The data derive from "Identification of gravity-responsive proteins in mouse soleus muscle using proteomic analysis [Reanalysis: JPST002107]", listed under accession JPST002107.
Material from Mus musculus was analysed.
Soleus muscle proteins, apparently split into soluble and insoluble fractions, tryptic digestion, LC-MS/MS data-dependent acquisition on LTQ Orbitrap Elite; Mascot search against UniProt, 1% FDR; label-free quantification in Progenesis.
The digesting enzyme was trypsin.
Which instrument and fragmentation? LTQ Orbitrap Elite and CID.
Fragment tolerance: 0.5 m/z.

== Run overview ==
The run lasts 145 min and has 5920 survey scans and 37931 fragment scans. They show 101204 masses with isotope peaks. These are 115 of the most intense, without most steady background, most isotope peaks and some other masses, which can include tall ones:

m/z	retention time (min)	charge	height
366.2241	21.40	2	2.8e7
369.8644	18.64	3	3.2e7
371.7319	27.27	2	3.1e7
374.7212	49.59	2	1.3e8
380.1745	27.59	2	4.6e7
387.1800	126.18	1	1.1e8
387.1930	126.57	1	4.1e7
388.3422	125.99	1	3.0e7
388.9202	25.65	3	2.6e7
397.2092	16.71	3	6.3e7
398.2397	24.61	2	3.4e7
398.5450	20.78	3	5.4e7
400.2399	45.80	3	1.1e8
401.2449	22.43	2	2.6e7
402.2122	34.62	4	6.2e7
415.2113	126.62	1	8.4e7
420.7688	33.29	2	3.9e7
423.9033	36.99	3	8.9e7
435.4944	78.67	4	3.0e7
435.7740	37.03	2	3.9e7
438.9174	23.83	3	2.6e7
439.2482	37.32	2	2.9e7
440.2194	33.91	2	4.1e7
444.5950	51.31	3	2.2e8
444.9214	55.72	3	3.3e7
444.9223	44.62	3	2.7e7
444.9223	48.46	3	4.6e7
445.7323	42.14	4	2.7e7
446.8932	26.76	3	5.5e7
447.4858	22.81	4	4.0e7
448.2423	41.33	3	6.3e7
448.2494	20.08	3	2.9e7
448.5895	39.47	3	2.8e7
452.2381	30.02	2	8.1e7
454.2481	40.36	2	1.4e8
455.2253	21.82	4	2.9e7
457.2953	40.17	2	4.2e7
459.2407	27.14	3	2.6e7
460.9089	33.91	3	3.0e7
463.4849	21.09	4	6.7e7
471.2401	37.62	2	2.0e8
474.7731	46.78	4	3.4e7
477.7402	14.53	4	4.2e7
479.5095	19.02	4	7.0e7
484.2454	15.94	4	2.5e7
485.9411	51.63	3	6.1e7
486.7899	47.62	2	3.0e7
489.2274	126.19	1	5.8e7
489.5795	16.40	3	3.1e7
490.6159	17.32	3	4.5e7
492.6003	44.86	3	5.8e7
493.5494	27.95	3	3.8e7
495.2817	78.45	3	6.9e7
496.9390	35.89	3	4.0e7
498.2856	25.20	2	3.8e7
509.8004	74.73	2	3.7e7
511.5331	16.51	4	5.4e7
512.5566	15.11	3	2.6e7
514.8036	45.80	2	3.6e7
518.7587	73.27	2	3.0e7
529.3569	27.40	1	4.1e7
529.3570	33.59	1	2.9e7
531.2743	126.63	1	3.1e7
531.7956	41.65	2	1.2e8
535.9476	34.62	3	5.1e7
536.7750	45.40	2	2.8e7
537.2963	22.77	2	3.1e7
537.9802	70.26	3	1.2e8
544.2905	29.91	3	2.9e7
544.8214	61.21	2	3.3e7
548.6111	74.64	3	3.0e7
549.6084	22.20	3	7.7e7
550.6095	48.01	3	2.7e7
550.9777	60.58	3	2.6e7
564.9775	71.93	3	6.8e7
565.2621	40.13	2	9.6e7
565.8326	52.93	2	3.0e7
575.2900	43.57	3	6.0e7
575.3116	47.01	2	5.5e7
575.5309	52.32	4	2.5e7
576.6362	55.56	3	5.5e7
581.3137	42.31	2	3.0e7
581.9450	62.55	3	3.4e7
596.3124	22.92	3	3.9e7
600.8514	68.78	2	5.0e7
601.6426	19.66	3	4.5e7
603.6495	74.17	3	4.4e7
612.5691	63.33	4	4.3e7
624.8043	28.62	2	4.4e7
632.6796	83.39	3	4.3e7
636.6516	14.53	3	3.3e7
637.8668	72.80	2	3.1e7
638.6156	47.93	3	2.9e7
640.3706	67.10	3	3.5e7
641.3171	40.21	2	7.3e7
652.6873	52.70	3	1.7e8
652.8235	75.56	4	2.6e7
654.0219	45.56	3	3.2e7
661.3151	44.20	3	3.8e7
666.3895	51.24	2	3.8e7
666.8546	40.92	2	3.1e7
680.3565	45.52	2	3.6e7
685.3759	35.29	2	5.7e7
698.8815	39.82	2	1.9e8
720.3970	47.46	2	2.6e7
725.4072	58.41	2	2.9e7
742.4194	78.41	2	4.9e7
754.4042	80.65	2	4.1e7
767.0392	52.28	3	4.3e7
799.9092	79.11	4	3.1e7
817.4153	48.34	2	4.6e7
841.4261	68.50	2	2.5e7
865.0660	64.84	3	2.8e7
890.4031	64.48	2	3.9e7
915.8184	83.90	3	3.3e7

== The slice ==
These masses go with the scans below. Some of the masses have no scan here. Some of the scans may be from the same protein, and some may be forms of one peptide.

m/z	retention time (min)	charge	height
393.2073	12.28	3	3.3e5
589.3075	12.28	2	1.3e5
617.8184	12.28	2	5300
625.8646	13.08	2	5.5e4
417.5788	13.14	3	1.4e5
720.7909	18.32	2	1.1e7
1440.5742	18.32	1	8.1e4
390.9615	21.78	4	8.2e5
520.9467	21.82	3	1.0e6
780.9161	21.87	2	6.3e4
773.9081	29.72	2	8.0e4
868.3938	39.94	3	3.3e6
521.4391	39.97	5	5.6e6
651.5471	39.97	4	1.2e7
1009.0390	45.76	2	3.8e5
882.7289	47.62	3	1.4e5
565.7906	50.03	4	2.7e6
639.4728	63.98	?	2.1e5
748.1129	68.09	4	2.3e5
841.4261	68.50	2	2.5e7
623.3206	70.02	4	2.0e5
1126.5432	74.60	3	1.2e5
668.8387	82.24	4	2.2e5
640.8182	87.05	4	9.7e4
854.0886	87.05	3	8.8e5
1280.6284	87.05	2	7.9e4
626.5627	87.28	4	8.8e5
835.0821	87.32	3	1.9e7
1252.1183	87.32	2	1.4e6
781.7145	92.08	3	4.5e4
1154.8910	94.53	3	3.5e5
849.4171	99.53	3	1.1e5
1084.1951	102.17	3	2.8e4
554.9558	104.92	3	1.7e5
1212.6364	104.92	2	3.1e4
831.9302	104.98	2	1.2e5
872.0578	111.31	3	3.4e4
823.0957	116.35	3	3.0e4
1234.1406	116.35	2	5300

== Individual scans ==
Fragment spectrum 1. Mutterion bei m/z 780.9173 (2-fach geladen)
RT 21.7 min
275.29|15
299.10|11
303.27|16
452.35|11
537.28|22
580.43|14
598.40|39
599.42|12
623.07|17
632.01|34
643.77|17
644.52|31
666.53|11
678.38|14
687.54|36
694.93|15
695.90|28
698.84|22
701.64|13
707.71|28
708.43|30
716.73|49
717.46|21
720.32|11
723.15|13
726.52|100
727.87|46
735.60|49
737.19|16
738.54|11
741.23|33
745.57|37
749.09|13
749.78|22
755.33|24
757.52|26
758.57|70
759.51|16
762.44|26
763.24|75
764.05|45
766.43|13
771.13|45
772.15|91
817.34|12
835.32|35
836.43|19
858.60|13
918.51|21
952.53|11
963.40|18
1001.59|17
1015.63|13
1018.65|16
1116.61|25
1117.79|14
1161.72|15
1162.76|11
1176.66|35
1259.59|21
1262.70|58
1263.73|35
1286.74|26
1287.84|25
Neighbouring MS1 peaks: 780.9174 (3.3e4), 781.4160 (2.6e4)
Peak assignments: 275.29 = y2 | 598.40 = y5 | 726.52 = y6 | 1001.59 = y8 | 1161.72 = y9 | 1262.70 = y10 | 632.01 = y10++ | 695.90 = y11++ | 299.10 = b2 | 720.32 = b5 | 835.32 = b6 | 963.40 = b7 | 1286.74 = b10 | 580.43 = y5-H2O | 817.34 = b6-H2O | 772.15 = parent-H2O++ | 599.42 = y5 isotope | 836.43 = b6 isotope | 1162.76 = y9 isotope | 1263.73 = y10 isotope | 1287.84 = b10 isotope
Top candidate: [Carbamidomethyl]-LQTC[Carbamidomethyl]C[Carbamidomethyl]DKPLLKK (prob. 85%); other (prob. 15%)

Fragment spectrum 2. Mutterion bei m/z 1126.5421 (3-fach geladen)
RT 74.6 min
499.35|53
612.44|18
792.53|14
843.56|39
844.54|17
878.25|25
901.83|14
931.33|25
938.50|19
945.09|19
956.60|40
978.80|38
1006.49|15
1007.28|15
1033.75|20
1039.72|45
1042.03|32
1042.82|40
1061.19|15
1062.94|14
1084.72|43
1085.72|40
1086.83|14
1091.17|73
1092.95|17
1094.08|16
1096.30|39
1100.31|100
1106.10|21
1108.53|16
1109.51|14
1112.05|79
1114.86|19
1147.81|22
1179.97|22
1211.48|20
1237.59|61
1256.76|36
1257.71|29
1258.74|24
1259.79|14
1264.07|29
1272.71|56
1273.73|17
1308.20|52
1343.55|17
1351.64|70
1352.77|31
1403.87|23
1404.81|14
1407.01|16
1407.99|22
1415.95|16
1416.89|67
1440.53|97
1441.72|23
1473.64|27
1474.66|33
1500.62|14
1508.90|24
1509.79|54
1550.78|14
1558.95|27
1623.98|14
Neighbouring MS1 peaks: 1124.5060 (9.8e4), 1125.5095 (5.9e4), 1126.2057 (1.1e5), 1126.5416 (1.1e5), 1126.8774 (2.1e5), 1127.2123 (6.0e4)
Peak assignments: no assignments
Top candidate: no confident match

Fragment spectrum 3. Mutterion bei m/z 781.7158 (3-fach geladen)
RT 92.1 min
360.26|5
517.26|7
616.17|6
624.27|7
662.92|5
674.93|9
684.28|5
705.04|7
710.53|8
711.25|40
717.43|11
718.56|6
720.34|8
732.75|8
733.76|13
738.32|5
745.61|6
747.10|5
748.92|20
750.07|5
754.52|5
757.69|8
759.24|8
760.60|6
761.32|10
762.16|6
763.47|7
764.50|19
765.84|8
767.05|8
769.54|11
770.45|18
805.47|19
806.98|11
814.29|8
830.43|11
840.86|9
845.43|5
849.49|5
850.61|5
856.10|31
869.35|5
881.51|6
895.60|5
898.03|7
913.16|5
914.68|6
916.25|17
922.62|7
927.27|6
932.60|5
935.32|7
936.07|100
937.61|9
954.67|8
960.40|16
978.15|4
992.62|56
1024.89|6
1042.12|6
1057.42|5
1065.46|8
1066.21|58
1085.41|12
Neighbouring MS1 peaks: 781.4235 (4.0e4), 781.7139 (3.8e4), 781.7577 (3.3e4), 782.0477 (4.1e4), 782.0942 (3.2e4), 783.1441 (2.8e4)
Peak assignments: no assignments
Top candidate: none found

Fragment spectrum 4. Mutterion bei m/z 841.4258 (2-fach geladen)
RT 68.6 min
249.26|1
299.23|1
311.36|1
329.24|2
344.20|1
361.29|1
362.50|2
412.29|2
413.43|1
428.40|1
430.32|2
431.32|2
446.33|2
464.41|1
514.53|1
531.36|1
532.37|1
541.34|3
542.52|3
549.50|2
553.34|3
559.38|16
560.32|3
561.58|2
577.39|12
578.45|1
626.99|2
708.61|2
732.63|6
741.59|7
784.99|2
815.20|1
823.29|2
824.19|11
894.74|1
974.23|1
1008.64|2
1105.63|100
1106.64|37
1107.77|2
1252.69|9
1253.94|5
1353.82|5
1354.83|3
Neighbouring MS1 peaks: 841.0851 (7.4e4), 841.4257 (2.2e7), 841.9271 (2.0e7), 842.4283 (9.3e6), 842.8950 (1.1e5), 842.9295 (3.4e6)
Peak assignments: 361.29 = y3 | 708.61 = y6 | 1105.63 = y10 | 553.34 = y10++ | 1252.69 = y11 | 626.99 = y11++ | 1353.82 = y12 | 741.59 = y13++ | 329.24 = b3 | 430.32 = b4 | 577.39 = b5 | 732.63 = y13-H2O++ | 559.38 = b5-H2O | 549.50 = a5 | 578.45 = b5 isotope | 1106.64 = y10 isotope | 1354.83 = y12 isotope
Top candidate: LSQTFPNADFAEITK (prob. 99%)

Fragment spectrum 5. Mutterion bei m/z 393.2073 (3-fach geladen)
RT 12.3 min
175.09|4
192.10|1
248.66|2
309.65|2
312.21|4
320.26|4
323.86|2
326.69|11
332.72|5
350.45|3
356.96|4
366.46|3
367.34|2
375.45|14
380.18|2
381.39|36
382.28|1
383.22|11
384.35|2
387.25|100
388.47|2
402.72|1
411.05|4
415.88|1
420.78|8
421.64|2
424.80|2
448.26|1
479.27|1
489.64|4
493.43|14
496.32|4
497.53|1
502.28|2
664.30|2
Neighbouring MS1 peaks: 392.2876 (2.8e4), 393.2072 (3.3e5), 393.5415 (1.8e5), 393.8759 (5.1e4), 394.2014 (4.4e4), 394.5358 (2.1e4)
Peak assignments: 175.09 = y1 | 312.21 = y2 | 383.22 = y3 | 496.32 = y4 | 356.96 = y6++ | 420.78 = y7++ | 326.69 = y8+++ | 502.28 = b9++ | 332.72 = b6-H2O++ | 424.80 = b8-H2O++ | 493.43 = b9-H2O++ | 387.25 = parent-H2O+++ | 384.35 = y3 isotope
Top candidate: EAHKSEIAHR (prob. 99%)

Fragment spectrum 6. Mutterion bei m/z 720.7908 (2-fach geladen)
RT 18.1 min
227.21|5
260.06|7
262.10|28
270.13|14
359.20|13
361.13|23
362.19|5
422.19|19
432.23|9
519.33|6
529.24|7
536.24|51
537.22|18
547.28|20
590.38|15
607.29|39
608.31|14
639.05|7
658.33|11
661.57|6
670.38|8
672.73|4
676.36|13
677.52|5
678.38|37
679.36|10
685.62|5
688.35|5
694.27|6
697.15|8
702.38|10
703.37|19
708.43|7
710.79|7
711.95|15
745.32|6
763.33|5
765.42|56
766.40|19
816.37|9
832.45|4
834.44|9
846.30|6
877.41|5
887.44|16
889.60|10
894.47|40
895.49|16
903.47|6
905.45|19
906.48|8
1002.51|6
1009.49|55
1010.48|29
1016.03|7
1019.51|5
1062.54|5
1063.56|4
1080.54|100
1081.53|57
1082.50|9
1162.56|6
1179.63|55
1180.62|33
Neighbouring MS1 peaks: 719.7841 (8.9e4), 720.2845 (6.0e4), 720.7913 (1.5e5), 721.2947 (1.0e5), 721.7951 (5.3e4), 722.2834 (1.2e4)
Peak assignments: 422.19 = y3 | 536.24 = y4 | 607.29 = y5 | 678.38 = y6 | 765.42 = y7 | 894.47 = y8 | 1009.49 = y9 | 1080.54 = y10 | 1179.63 = y11 | 670.38 = y12++ | 361.13 = b3 | 432.23 = b4 | 547.28 = b5 | 676.36 = b6 | 763.33 = b7 | 834.44 = b8 | 905.45 = b9 | 1019.51 = b10 | 1062.54 = y10-H2O | 529.24 = b5-H2O | 658.33 = b6-H2O | 745.32 = b7-H2O | 816.37 = b8-H2O | 887.44 = b9-H2O | 1002.51 = b10-NH3 | 262.10 = b2 or y2 | 590.38 = y11++ or y5-NH3 | 711.95 = parent-H2O++ | 362.19 = b3 isotope | 537.22 = y4 isotope | 608.31 = y5 isotope | 677.52 = b6 isotope | 679.36 = y6 isotope | 766.40 = y7 isotope | 895.49 = y8 isotope | 906.48 = b9 isotope | 1010.48 = y9 isotope | 1081.53 = y10 isotope | 1180.62 = y11 isotope
Top candidate: TC[Carbamidomethyl]VADESAANC[Carbamidomethyl]DK (prob. 99%)

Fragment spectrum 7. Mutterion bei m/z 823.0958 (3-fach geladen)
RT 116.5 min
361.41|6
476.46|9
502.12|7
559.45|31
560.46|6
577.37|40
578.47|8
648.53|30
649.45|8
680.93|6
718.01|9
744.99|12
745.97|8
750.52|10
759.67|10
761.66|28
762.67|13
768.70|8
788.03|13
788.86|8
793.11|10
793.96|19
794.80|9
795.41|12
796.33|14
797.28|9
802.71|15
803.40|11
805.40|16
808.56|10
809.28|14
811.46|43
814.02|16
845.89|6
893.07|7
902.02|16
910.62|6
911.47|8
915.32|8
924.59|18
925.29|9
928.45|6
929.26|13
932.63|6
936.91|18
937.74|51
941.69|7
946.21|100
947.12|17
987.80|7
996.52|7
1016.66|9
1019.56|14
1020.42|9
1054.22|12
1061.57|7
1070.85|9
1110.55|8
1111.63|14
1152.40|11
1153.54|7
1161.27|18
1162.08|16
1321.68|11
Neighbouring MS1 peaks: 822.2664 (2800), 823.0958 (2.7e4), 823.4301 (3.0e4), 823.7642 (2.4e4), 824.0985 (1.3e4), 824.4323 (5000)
Peak assignments: 361.41 = y3 | 476.46 = y4 | 648.53 = y6 | 761.66 = y7 | 932.63 = y8 | 805.40 = y14++ | 1019.56 = y18++ | 1321.68 = b12 | 718.01 = b13++ | 768.70 = b14++ | 910.62 = b16++ | 996.52 = b18++ | 1054.22 = b19++ | 1110.55 = b20++ | 1161.27 = b21++ | 1016.66 = y9-NH3 | 759.67 = b14-H2O++ | 987.80 = b18-H2O++ | 559.45 = b5-H2O or y5-H2O | 577.37 = y5 or b5 | 946.21 = y17++ or b17++ | 649.45 = y6 isotope | 762.67 = y7 isotope
Top candidate: LSQTFPNADFAEITK[Carbamyl]LATDLTK (prob. 90%)

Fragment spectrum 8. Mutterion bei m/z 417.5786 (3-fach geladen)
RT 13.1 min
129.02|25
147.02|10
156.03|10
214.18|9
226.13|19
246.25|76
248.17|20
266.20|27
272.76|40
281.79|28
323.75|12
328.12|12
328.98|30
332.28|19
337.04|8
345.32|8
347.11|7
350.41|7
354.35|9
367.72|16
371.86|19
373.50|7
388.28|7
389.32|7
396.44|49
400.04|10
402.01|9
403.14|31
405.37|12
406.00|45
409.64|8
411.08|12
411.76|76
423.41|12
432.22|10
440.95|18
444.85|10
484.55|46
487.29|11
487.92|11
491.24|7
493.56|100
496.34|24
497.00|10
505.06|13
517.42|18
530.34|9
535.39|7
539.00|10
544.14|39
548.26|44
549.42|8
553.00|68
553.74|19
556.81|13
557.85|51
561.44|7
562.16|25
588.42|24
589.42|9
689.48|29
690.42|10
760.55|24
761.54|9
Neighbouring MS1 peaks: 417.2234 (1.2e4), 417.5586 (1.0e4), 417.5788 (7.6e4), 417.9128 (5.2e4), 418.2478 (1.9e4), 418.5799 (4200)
Peak assignments: 388.28 = y3 | 517.42 = y4 | 588.42 = y5 | 689.48 = y6 | 760.55 = y7 | 444.85 = y8++ | 493.56 = y9++ | 266.20 = b2 | 491.24 = b4 | 246.25 = b4++ | 281.79 = b5++ | 332.28 = b6++ | 367.72 = b7++ | 432.22 = b8++ | 496.34 = b9++ | 553.00 = b10++ | 272.76 = b5-H2O++ | 423.41 = b8-H2O++ | 345.32 = b3-H2O or y6++ | 411.76 = parent-H2O+++ | 589.42 = y5 isotope | 690.42 = y6 isotope | 761.54 = y7 isotope
Top candidate: HKPKATAEQLK (prob. 99%)

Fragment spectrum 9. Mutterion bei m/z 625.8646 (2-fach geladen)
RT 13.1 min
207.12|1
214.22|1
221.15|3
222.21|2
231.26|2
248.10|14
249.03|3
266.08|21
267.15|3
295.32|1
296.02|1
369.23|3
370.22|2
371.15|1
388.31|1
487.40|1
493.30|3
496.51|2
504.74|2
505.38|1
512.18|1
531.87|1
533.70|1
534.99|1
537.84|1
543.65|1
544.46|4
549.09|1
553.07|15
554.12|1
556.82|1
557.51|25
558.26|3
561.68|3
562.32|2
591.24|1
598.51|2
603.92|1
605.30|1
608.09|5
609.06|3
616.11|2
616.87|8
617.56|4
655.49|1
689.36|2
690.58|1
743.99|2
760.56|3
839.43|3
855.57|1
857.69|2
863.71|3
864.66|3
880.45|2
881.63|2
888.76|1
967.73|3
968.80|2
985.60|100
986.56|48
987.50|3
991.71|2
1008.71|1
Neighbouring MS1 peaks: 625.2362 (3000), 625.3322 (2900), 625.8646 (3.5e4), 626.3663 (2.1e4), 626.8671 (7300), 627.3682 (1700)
Same neutral mass as scan 8, in a different charge state and at about the same time. The peaks in common include that scan's b2, b10++, y7 and y9++.
Peak assignments: 760.56 = y7 | 985.60 = y9 | 493.30 = y9++ | 557.51 = y10++ | 266.08 = b2 | 863.71 = b8 | 553.07 = b10++ | 967.73 = y9-H2O | 248.10 = b2-H2O | 544.46 = b5-H2O | 616.87 = parent-H2O++ | 986.56 = y9 isotope
Top candidate: HKPKATAEQLK (prob. 99%)

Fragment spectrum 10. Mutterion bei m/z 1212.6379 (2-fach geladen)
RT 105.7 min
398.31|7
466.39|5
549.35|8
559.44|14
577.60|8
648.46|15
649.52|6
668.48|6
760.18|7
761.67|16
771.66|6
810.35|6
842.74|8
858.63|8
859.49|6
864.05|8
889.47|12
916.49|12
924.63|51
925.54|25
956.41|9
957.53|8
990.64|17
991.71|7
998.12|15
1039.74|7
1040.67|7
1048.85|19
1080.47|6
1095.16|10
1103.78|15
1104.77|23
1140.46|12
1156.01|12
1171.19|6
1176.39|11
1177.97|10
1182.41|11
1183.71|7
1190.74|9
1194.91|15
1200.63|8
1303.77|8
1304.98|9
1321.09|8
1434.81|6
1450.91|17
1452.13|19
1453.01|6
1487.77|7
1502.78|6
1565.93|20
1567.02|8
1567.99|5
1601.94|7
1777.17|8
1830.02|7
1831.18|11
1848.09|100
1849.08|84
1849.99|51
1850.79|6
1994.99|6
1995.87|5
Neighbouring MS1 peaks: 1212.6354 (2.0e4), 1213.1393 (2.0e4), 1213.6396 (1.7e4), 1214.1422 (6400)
Relative to scan 7, this peptide measures about 43.00 Da lighter. Shared peaks include scan 7's y6 and y7. Shifted by that mass, divided by the ion's charge: scan 7's y18++ to 998.12.
Peak assignments: 648.46 = y6 | 761.67 = y7 | 990.64 = y9 | 1103.78 = y10 | 1450.91 = y13 | 1565.93 = y14 | 1848.09 = y17 | 998.12 = y18++ | 1048.85 = y19++ | 859.49 = b8 | 1434.81 = b13 | 1777.17 = b16 | 1039.74 = y19-H2O++ | 771.66 = b7-NH3 | 956.41 = b9-H2O | 549.35 = a5 | 559.44 = y5-H2O or b5-H2O | 924.63 = y17++ or b17++ | 1303.77 = y12 or b12-H2O | 649.52 = y6 isotope | 991.71 = y9 isotope | 1567.02 = y14 isotope | 1849.08 = y17 isotope
Top candidate: LSQTFPNADFAEITKLATDLTK (prob. 99%)

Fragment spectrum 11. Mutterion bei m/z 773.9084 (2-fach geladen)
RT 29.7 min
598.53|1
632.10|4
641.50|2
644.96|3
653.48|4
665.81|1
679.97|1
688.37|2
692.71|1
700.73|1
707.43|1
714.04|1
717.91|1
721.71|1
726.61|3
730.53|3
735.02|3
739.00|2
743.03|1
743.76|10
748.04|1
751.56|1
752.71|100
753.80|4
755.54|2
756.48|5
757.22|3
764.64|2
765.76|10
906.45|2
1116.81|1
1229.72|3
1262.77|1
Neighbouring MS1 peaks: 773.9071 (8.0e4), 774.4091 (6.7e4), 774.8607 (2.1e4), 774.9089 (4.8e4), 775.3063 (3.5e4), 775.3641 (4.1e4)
Peak assignments: 641.50 = y5 | 653.48 = y10++ | 1229.72 = b10 | 752.71 = y6-NH3 | 753.80 = y6-NH3 isotope
Top candidate: LQTC[Carbamidomethyl]C[Carbamidomethyl]DKPLLK[Carbamyl]K (prob. 20%); [Carbamyl]-LQTC[Carbamidomethyl]C[Carbamidomethyl]DKPLLKK (prob. 15%); other (prob. 65%)

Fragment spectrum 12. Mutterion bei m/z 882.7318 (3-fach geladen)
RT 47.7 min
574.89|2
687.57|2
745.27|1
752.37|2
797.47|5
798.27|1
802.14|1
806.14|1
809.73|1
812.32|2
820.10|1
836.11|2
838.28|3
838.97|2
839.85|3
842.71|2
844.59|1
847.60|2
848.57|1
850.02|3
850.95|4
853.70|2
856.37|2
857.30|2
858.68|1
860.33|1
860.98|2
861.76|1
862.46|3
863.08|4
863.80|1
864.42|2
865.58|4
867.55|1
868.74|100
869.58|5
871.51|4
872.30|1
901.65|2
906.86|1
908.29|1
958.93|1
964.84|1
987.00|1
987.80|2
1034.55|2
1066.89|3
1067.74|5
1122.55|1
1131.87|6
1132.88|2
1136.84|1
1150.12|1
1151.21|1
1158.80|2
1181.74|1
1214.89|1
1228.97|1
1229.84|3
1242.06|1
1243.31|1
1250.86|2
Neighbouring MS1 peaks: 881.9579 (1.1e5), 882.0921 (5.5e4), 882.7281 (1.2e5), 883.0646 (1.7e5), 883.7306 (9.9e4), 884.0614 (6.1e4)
Peak assignments: 574.89 = y10++ | 752.37 = y13++ | 1066.89 = y18++ | 865.58 = b14++
Top candidate: [Carbamyl]-VNKEC[Carbamidomethyl]C[Carbamidomethyl]HGDLLEC[Carbamidomethyl]ADDRAELAK (prob. 25%); VNK[Carbamyl]EC[Carbamidomethyl]C[Carbamidomethyl]HGDLLEC[Carbamidomethyl]ADDRAELAK (prob. 15%); other (prob. 60%)

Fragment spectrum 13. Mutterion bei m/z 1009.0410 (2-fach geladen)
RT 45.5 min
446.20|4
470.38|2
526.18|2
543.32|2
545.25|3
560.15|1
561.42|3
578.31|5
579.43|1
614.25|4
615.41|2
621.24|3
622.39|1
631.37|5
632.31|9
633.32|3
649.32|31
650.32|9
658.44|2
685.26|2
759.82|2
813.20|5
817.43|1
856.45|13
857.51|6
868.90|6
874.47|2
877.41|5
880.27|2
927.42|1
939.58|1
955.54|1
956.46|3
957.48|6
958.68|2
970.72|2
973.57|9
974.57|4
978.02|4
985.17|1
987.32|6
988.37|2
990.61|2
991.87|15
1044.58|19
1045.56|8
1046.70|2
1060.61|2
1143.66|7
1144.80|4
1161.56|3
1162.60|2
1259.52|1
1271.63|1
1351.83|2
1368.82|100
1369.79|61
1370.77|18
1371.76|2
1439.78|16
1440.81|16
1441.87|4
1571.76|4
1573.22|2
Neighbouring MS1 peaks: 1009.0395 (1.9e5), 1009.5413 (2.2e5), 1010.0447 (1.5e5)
Peak assignments: 446.20 = y4 | 545.25 = y5 | 957.48 = y9 | 1044.58 = y10 | 1368.82 = y13 | 1439.78 = y14 | 813.20 = y15++ | 578.31 = b4 | 649.32 = b5 | 874.47 = b7 | 973.57 = b8 | 1161.56 = b10 | 1571.76 = b14 | 470.38 = y9-H2O++ | 561.42 = b4-NH3 | 631.37 = b5-H2O | 632.31 = b5-NH3 | 955.54 = b8-H2O | 956.46 = b8-NH3 | 621.24 = a5 | 856.45 = y8 or b7-H2O | 579.43 = b4 isotope | 633.32 = b5-NH3 isotope | 650.32 = b5 isotope | 974.57 = b8 isotope | 1045.56 = y10 isotope | 1162.60 = b10 isotope | 1369.79 = y13 isotope | 1440.81 = y14 isotope
Top candidate: YTQK[Carbamidomethyl]APQVSTPTLVEAAR (prob. 85%); other (prob. 15%)

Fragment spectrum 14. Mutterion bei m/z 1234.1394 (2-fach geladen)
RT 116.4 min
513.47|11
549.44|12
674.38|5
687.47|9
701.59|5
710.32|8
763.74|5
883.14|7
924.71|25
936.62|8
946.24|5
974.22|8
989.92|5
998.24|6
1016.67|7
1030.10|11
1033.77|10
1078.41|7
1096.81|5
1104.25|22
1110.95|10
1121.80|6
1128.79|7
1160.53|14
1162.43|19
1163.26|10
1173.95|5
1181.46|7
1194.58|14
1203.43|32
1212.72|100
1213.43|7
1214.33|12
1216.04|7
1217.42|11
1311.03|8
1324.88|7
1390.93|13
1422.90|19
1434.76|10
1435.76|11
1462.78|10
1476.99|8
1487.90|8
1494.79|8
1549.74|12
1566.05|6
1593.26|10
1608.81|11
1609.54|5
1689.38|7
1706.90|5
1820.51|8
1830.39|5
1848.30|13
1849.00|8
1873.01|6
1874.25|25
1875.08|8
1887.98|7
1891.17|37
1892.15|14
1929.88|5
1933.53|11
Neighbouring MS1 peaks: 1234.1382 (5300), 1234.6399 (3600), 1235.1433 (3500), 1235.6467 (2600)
Peak assignments: 1033.77 = y9 | 1608.81 = y14 | 1891.17 = y17 | 946.24 = y17++ | 1121.80 = b10 | 1434.76 = b13 | 1848.30 = b17 | 924.71 = b17++ | 1016.67 = y9-NH3 | 1128.79 = y10-H2O | 1476.99 = y13-NH3 | 1873.01 = y17-H2O | 549.44 = a5 | 1435.76 = b13 isotope | 1892.15 = y17 isotope
Top candidate: LSQTFPNADFAEITKLATDLTK[Carbamyl] (prob. 25%); LSQTFPNADFAEITK[Carbamyl]LATDLTK (prob. 10%); other (prob. 65%)

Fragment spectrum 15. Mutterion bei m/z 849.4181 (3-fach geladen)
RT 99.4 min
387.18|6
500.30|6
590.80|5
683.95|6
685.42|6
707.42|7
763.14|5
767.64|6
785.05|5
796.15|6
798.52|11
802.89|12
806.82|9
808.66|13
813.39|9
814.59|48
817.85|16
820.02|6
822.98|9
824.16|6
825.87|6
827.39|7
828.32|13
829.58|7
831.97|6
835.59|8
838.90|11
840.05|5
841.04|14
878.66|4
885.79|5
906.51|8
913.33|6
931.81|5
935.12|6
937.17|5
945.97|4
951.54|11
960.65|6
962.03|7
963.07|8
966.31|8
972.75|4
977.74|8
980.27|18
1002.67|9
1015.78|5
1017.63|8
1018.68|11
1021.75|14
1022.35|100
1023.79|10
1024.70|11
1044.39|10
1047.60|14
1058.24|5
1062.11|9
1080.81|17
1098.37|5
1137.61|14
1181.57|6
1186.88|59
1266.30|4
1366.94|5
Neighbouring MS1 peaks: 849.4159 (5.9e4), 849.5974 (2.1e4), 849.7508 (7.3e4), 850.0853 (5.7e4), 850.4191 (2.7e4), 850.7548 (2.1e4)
Peak assignments: no assignments
Top candidate: no confident match

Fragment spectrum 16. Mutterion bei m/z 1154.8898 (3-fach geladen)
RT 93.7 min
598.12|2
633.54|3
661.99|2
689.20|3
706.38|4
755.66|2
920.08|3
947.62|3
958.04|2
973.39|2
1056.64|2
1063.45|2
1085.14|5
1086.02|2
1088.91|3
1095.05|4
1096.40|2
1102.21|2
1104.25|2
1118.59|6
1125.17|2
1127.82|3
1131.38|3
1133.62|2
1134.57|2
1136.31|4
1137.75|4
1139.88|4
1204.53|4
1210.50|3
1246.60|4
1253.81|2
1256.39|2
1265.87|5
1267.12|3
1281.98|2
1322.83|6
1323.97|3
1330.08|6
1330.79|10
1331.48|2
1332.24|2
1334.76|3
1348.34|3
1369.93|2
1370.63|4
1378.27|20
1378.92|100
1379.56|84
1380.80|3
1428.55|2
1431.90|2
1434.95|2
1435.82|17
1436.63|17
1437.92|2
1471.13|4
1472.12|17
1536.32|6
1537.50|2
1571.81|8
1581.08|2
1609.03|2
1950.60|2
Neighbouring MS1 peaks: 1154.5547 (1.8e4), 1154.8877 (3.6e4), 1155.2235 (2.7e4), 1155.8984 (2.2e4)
Peak assignments: no assignments
Top candidate: none found

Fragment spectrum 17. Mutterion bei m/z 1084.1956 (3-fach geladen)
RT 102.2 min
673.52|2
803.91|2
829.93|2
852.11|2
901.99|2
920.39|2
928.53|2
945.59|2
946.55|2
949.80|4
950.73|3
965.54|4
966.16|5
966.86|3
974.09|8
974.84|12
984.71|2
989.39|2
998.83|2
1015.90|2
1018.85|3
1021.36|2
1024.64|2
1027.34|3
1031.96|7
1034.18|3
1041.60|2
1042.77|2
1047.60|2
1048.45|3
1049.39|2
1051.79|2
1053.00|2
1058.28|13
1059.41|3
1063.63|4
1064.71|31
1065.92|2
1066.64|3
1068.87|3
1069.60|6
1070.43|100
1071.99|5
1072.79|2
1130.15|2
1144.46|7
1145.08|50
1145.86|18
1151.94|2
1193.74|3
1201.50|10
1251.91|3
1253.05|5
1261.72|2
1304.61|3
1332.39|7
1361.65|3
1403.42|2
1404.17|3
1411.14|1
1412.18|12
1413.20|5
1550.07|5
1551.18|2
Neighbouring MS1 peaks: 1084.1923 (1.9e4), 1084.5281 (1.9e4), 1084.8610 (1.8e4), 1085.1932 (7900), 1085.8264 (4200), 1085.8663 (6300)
Peak assignments: 949.80 = y8 | 1064.71 = y9 | 1193.74 = y10 | 1550.07 = y13 | 974.09 = y16++ | 1031.96 = y17++ | 1201.50 = y20++ | 1251.91 = y21++ | 1304.61 = b11 | 1151.94 = b19++ | 945.59 = b8-H2O | 946.55 = b8-H2O isotope | 950.73 = y8 isotope | 1551.18 = y13 isotope
Top candidate: [Carbamyl]-VGTKC[Carbamidomethyl]C[Carbamidomethyl]TLPEDQRLPC[Carbamidomethyl]VEDYLSAILNR (prob. 25%); VGTK[Carbamyl]C[Carbamidomethyl]C[Carbamidomethyl]TLPEDQRLPC[Carbamidomethyl]VEDYLSAILNR (prob. 10%); other (prob. 65%)

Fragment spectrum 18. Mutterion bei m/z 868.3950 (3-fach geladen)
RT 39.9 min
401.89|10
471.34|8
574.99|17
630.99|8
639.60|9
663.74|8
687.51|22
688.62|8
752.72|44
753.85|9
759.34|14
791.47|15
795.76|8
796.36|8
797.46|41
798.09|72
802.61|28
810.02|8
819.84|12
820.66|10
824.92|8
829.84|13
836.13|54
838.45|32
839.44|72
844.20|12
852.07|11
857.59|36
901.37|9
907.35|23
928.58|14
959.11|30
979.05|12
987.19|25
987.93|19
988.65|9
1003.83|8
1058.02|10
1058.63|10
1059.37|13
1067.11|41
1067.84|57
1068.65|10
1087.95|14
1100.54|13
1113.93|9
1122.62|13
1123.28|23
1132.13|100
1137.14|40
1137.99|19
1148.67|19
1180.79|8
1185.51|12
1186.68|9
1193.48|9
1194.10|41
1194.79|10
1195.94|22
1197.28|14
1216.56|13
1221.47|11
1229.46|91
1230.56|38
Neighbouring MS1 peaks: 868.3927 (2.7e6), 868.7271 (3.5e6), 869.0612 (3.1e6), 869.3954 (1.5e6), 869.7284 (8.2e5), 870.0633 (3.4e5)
Peak assignments: 687.51 = y6 | 802.61 = y7 | 401.89 = y7++ | 988.65 = y9 | 1148.67 = y10 | 574.99 = y10++ | 639.60 = y11++ | 752.72 = y13++ | 810.02 = y14++ | 838.45 = y15++ | 907.35 = y16++ | 987.19 = y17++ | 1067.11 = y18++ | 1195.94 = y20++ | 797.46 = y20+++ | 471.34 = b4 | 791.47 = b6 | 928.58 = b7 | 1100.54 = b9 | 844.20 = b14++ | 901.37 = b15++ | 959.11 = b16++ | 1137.14 = b19++ | 1193.48 = b20++ | 1229.46 = b21++ | 688.62 = y6 isotope
Top candidate: VNKEC[Carbamidomethyl]C[Carbamidomethyl]HGDLLEC[Carbamidomethyl]ADDRAELAK (prob. 99%)

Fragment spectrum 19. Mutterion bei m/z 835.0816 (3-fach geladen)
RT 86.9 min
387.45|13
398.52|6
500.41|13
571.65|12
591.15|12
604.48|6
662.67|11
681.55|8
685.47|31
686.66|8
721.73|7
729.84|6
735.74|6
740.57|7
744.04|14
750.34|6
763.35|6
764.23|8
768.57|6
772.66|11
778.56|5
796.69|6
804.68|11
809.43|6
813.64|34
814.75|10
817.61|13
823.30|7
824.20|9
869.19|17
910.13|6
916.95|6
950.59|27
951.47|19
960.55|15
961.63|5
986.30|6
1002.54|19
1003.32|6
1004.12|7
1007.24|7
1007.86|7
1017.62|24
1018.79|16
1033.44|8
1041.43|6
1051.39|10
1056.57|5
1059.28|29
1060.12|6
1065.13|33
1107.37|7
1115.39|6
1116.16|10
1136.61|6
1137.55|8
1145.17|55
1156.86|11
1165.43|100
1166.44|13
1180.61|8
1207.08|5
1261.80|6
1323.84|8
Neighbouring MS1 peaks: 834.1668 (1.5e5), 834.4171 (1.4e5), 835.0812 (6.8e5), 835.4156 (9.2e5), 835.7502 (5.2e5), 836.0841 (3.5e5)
Peak assignments: 387.45 = y3 | 500.41 = y4 | 571.65 = y5 | 685.47 = y6 | 813.64 = y7 | 960.55 = y8 | 1017.62 = y9 | 1180.61 = y10 | 591.15 = y10++ | 740.57 = y13++ | 804.68 = y14++ | 869.19 = y15++ | 950.59 = y16++ | 1007.24 = y17++ | 604.48 = b5 | 1137.55 = b9 | 662.67 = b11++ | 744.04 = b12++ | 772.66 = b13++ | 910.13 = b15++ | 1002.54 = b17++ | 1059.28 = b18++ | 1165.43 = b20++ | 750.34 = b6-NH3 | 686.66 = y6 isotope | 814.75 = y7 isotope | 961.63 = y8 isotope | 1018.79 = y9 isotope
Top candidate: TNC[Carbamidomethyl]DLYEKLGEYGFQNAILVR (prob. 99%)

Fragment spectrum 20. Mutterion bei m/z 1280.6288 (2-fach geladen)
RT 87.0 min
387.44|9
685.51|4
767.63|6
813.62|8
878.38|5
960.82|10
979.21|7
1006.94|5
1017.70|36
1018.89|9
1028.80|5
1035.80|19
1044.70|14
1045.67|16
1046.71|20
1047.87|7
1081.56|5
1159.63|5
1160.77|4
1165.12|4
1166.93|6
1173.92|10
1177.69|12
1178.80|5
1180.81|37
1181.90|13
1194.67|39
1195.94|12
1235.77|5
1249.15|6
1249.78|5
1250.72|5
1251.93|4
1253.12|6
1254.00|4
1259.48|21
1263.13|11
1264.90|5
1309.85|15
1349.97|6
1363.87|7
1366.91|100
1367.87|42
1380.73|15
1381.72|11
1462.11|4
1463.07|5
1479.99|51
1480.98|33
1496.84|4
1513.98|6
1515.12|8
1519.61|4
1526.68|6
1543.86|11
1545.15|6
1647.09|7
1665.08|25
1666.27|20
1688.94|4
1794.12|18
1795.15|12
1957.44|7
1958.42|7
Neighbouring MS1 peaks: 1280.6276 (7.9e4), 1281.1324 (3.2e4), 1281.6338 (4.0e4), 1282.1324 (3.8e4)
Compared with scan 19, this peptide measures about 57.02 Da heavier. Shared peaks include scan 19's y3, y6, y7, y8, y9 and y10. Shifted by that mass, divided by the ion's charge: that scan's b9 to 1194.67, y16++ to 979.21, y17++ to 1035.80.
Peak assignments: 387.44 = y3 | 685.51 = y6 | 813.62 = y7 | 960.82 = y8 | 1017.70 = y9 | 1180.81 = y10 | 1309.85 = y11 | 1366.91 = y12 | 1479.99 = y13 | 1665.08 = y14 | 1794.12 = y15 | 979.21 = y16++ | 1035.80 = y17++ | 767.63 = b6 | 1081.56 = b8 | 1194.67 = b9 | 1380.73 = b11 | 1543.86 = b12 | 1349.97 = y12-NH3 | 1647.09 = y14-H2O | 878.38 = b7-H2O | 1177.69 = b9-NH3 | 1363.87 = b11-NH3 | 1526.68 = b12-NH3 | 1018.89 = y9 isotope | 1178.80 = b9-NH3 isotope | 1181.90 = y10 isotope | 1367.87 = y12 isotope | 1381.72 = b11 isotope | 1480.98 = y13 isotope | 1666.27 = y14 isotope | 1795.15 = y15 isotope
Top candidate: TNC[Carbamidomethyl]DLYEK[Carbamidomethyl]LGEYGFQNAILVR (prob. 90%)

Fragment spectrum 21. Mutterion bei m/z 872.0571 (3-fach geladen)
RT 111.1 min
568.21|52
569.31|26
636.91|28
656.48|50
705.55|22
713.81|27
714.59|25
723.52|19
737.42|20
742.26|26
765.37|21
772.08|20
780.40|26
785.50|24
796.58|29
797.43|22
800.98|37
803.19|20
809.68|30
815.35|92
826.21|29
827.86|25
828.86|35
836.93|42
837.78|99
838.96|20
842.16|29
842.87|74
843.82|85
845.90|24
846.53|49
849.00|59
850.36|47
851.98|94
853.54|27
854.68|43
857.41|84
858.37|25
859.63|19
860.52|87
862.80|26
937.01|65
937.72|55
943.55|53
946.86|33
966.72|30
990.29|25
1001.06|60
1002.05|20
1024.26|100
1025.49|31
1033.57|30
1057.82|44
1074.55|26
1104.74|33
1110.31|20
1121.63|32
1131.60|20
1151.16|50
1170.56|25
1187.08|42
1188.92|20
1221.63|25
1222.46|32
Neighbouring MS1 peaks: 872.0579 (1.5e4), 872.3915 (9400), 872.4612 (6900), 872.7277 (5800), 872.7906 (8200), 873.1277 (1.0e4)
Peak assignments: no assignments
Top candidate: no confident match

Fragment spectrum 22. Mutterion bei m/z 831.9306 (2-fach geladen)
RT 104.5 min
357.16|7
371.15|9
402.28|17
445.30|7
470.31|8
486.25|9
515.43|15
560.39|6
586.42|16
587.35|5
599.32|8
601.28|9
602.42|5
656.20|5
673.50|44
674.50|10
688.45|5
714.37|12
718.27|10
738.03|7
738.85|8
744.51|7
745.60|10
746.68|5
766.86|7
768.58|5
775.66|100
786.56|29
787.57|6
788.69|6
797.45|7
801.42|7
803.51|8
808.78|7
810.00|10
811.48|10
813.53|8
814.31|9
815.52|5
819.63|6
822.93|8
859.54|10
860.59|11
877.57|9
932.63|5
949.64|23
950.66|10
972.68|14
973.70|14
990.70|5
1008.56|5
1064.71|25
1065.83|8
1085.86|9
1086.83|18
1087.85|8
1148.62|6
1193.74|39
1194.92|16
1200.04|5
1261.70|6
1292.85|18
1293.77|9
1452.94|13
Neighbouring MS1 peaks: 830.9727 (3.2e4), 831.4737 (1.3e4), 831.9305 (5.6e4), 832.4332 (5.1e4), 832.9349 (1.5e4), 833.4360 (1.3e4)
Peak assignments: 402.28 = y3 | 515.43 = y4 | 586.42 = y5 | 673.50 = y6 | 786.56 = y7 | 949.64 = y8 | 1064.71 = y9 | 1193.74 = y10 | 1292.85 = y11 | 1452.94 = y12 | 775.66 = y13++ | 371.15 = b3 | 470.31 = b4 | 599.32 = b5 | 714.37 = b6 | 877.57 = b7 | 1148.62 = b10 | 1261.70 = b11 | 768.58 = y7-H2O | 932.63 = y8-NH3 | 859.54 = b7-H2O | 822.93 = parent-H2O++ | 587.35 = y5 isotope | 674.50 = y6 isotope | 787.57 = y7 isotope | 950.66 = y8 isotope | 1065.83 = y9 isotope | 1194.92 = y10 isotope | 1293.77 = y11 isotope
Top candidate: LPC[Carbamidomethyl]VEDYLSAILNR (prob. 99%)

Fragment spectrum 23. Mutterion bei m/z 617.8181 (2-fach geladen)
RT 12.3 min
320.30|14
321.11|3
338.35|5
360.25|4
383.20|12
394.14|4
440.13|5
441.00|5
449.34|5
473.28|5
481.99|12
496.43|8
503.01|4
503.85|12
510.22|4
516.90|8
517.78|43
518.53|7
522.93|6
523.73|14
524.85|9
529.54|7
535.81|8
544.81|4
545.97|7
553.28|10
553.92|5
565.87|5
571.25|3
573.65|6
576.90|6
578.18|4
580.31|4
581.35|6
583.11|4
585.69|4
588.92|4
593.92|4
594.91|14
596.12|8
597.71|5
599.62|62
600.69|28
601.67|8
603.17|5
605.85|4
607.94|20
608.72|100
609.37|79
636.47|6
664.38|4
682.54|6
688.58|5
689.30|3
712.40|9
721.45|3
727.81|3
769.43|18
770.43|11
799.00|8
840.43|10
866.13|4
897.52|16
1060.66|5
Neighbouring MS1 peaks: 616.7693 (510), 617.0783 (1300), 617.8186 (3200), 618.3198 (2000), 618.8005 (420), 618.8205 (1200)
Peak assignments: 383.20 = y3 | 496.43 = y4 | 769.43 = y6 | 897.52 = y7 | 517.78 = y8++ | 553.28 = b5 | 1060.66 = b9 | 664.38 = y5-H2O | 320.30 = b3-H2O | 721.45 = b6-H2O | 608.72 = parent-H2O++ | 770.43 = y6 isotope
Top candidate: EAHKSE[Carbamidomethyl]IAHR (prob. 40%); EAHK[Carbamidomethyl]SEIAHR (prob. 20%); EAHKSEIAH[Carbamidomethyl]R (prob. 10%); other (prob. 30%)

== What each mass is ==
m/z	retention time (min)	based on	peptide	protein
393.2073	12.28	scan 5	EAHKSEIAHR	Alb
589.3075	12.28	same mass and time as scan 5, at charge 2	EAHKSEIAHR	Alb
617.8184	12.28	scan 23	EAHKSE[Carbamidomethyl]IAHR (only a guess)	Alb, if the peptide is right
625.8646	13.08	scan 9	HKPKATAEQLK	Alb
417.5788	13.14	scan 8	HKPKATAEQLK	Alb
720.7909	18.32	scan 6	TC[Carbamidomethyl]VADESAANC[Carbamidomethyl]DK	Alb
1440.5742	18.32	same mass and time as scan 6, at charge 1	TC[Carbamidomethyl]VADESAANC[Carbamidomethyl]DK	Alb
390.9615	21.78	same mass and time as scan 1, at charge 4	[Carbamidomethyl]-LQTC[Carbamidomethyl]C[Carbamidomethyl]DKPLLKK	Alb
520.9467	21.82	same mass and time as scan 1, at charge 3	[Carbamidomethyl]-LQTC[Carbamidomethyl]C[Carbamidomethyl]DKPLLKK	Alb
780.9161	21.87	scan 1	[Carbamidomethyl]-LQTC[Carbamidomethyl]C[Carbamidomethyl]DKPLLKK	Alb
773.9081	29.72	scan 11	LQTC[Carbamidomethyl]C[Carbamidomethyl]DKPLLK[Carbamyl]K (only a guess)	Alb, if the peptide is right
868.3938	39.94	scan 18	VNKEC[Carbamidomethyl]C[Carbamidomethyl]HGDLLEC[Carbamidomethyl]ADDRAELAK	Alb
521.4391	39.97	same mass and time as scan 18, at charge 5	VNKEC[Carbamidomethyl]C[Carbamidomethyl]HGDLLEC[Carbamidomethyl]ADDRAELAK	Alb
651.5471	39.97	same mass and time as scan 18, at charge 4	VNKEC[Carbamidomethyl]C[Carbamidomethyl]HGDLLEC[Carbamidomethyl]ADDRAELAK	Alb
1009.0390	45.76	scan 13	YTQK[Carbamidomethyl]APQVSTPTLVEAAR	Alb
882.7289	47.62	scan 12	[Carbamyl]-VNKEC[Carbamidomethyl]C[Carbamidomethyl]HGDLLEC[Carbamidomethyl]ADDRAELAK (only a guess)	Alb, if the peptide is right
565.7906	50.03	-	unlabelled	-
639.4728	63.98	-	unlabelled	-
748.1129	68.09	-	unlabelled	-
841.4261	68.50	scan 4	LSQTFPNADFAEITK	Alb
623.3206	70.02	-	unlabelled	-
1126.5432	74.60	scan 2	unlabelled	-
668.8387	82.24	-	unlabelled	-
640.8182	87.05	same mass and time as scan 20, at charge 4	TNC[Carbamidomethyl]DLYEK[Carbamidomethyl]LGEYGFQNAILVR	Alb
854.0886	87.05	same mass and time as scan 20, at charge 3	TNC[Carbamidomethyl]DLYEK[Carbamidomethyl]LGEYGFQNAILVR	Alb
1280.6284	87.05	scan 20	TNC[Carbamidomethyl]DLYEK[Carbamidomethyl]LGEYGFQNAILVR	Alb
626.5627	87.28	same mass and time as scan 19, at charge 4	TNC[Carbamidomethyl]DLYEKLGEYGFQNAILVR	Alb
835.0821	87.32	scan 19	TNC[Carbamidomethyl]DLYEKLGEYGFQNAILVR	Alb
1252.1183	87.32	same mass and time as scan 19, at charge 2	TNC[Carbamidomethyl]DLYEKLGEYGFQNAILVR	Alb
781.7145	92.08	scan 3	unlabelled	-
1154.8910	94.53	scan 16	unlabelled	-
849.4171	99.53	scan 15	unlabelled	-
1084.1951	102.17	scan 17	[Carbamyl]-VGTKC[Carbamidomethyl]C[Carbamidomethyl]TLPEDQRLPC[Carbamidomethyl]VEDYLSAILNR (only a guess)	Alb, if the peptide is right
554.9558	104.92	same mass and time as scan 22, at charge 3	LPC[Carbamidomethyl]VEDYLSAILNR	Alb
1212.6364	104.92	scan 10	LSQTFPNADFAEITKLATDLTK	Alb
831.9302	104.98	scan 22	LPC[Carbamidomethyl]VEDYLSAILNR	Alb
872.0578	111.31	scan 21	unlabelled	-
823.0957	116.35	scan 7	LSQTFPNADFAEITK[Carbamyl]LATDLTK	Alb
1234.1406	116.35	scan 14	LSQTFPNADFAEITKLATDLTK[Carbamyl] (only a guess)	Alb, if the peptide is right

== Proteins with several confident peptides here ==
- Scans 1, 4, 5, 6, 7, 8, 9, 10, 13, 18, 19, 20 and 22: 10 peptides of Albumin (Alb, P07724). These scans cover residues 25-34, 76-88, 243-286, 299-310, 414-452, 470-483 and 559-569 of its 608 residues. Scans 11, 12, 14, 17 and 23 may belong here too.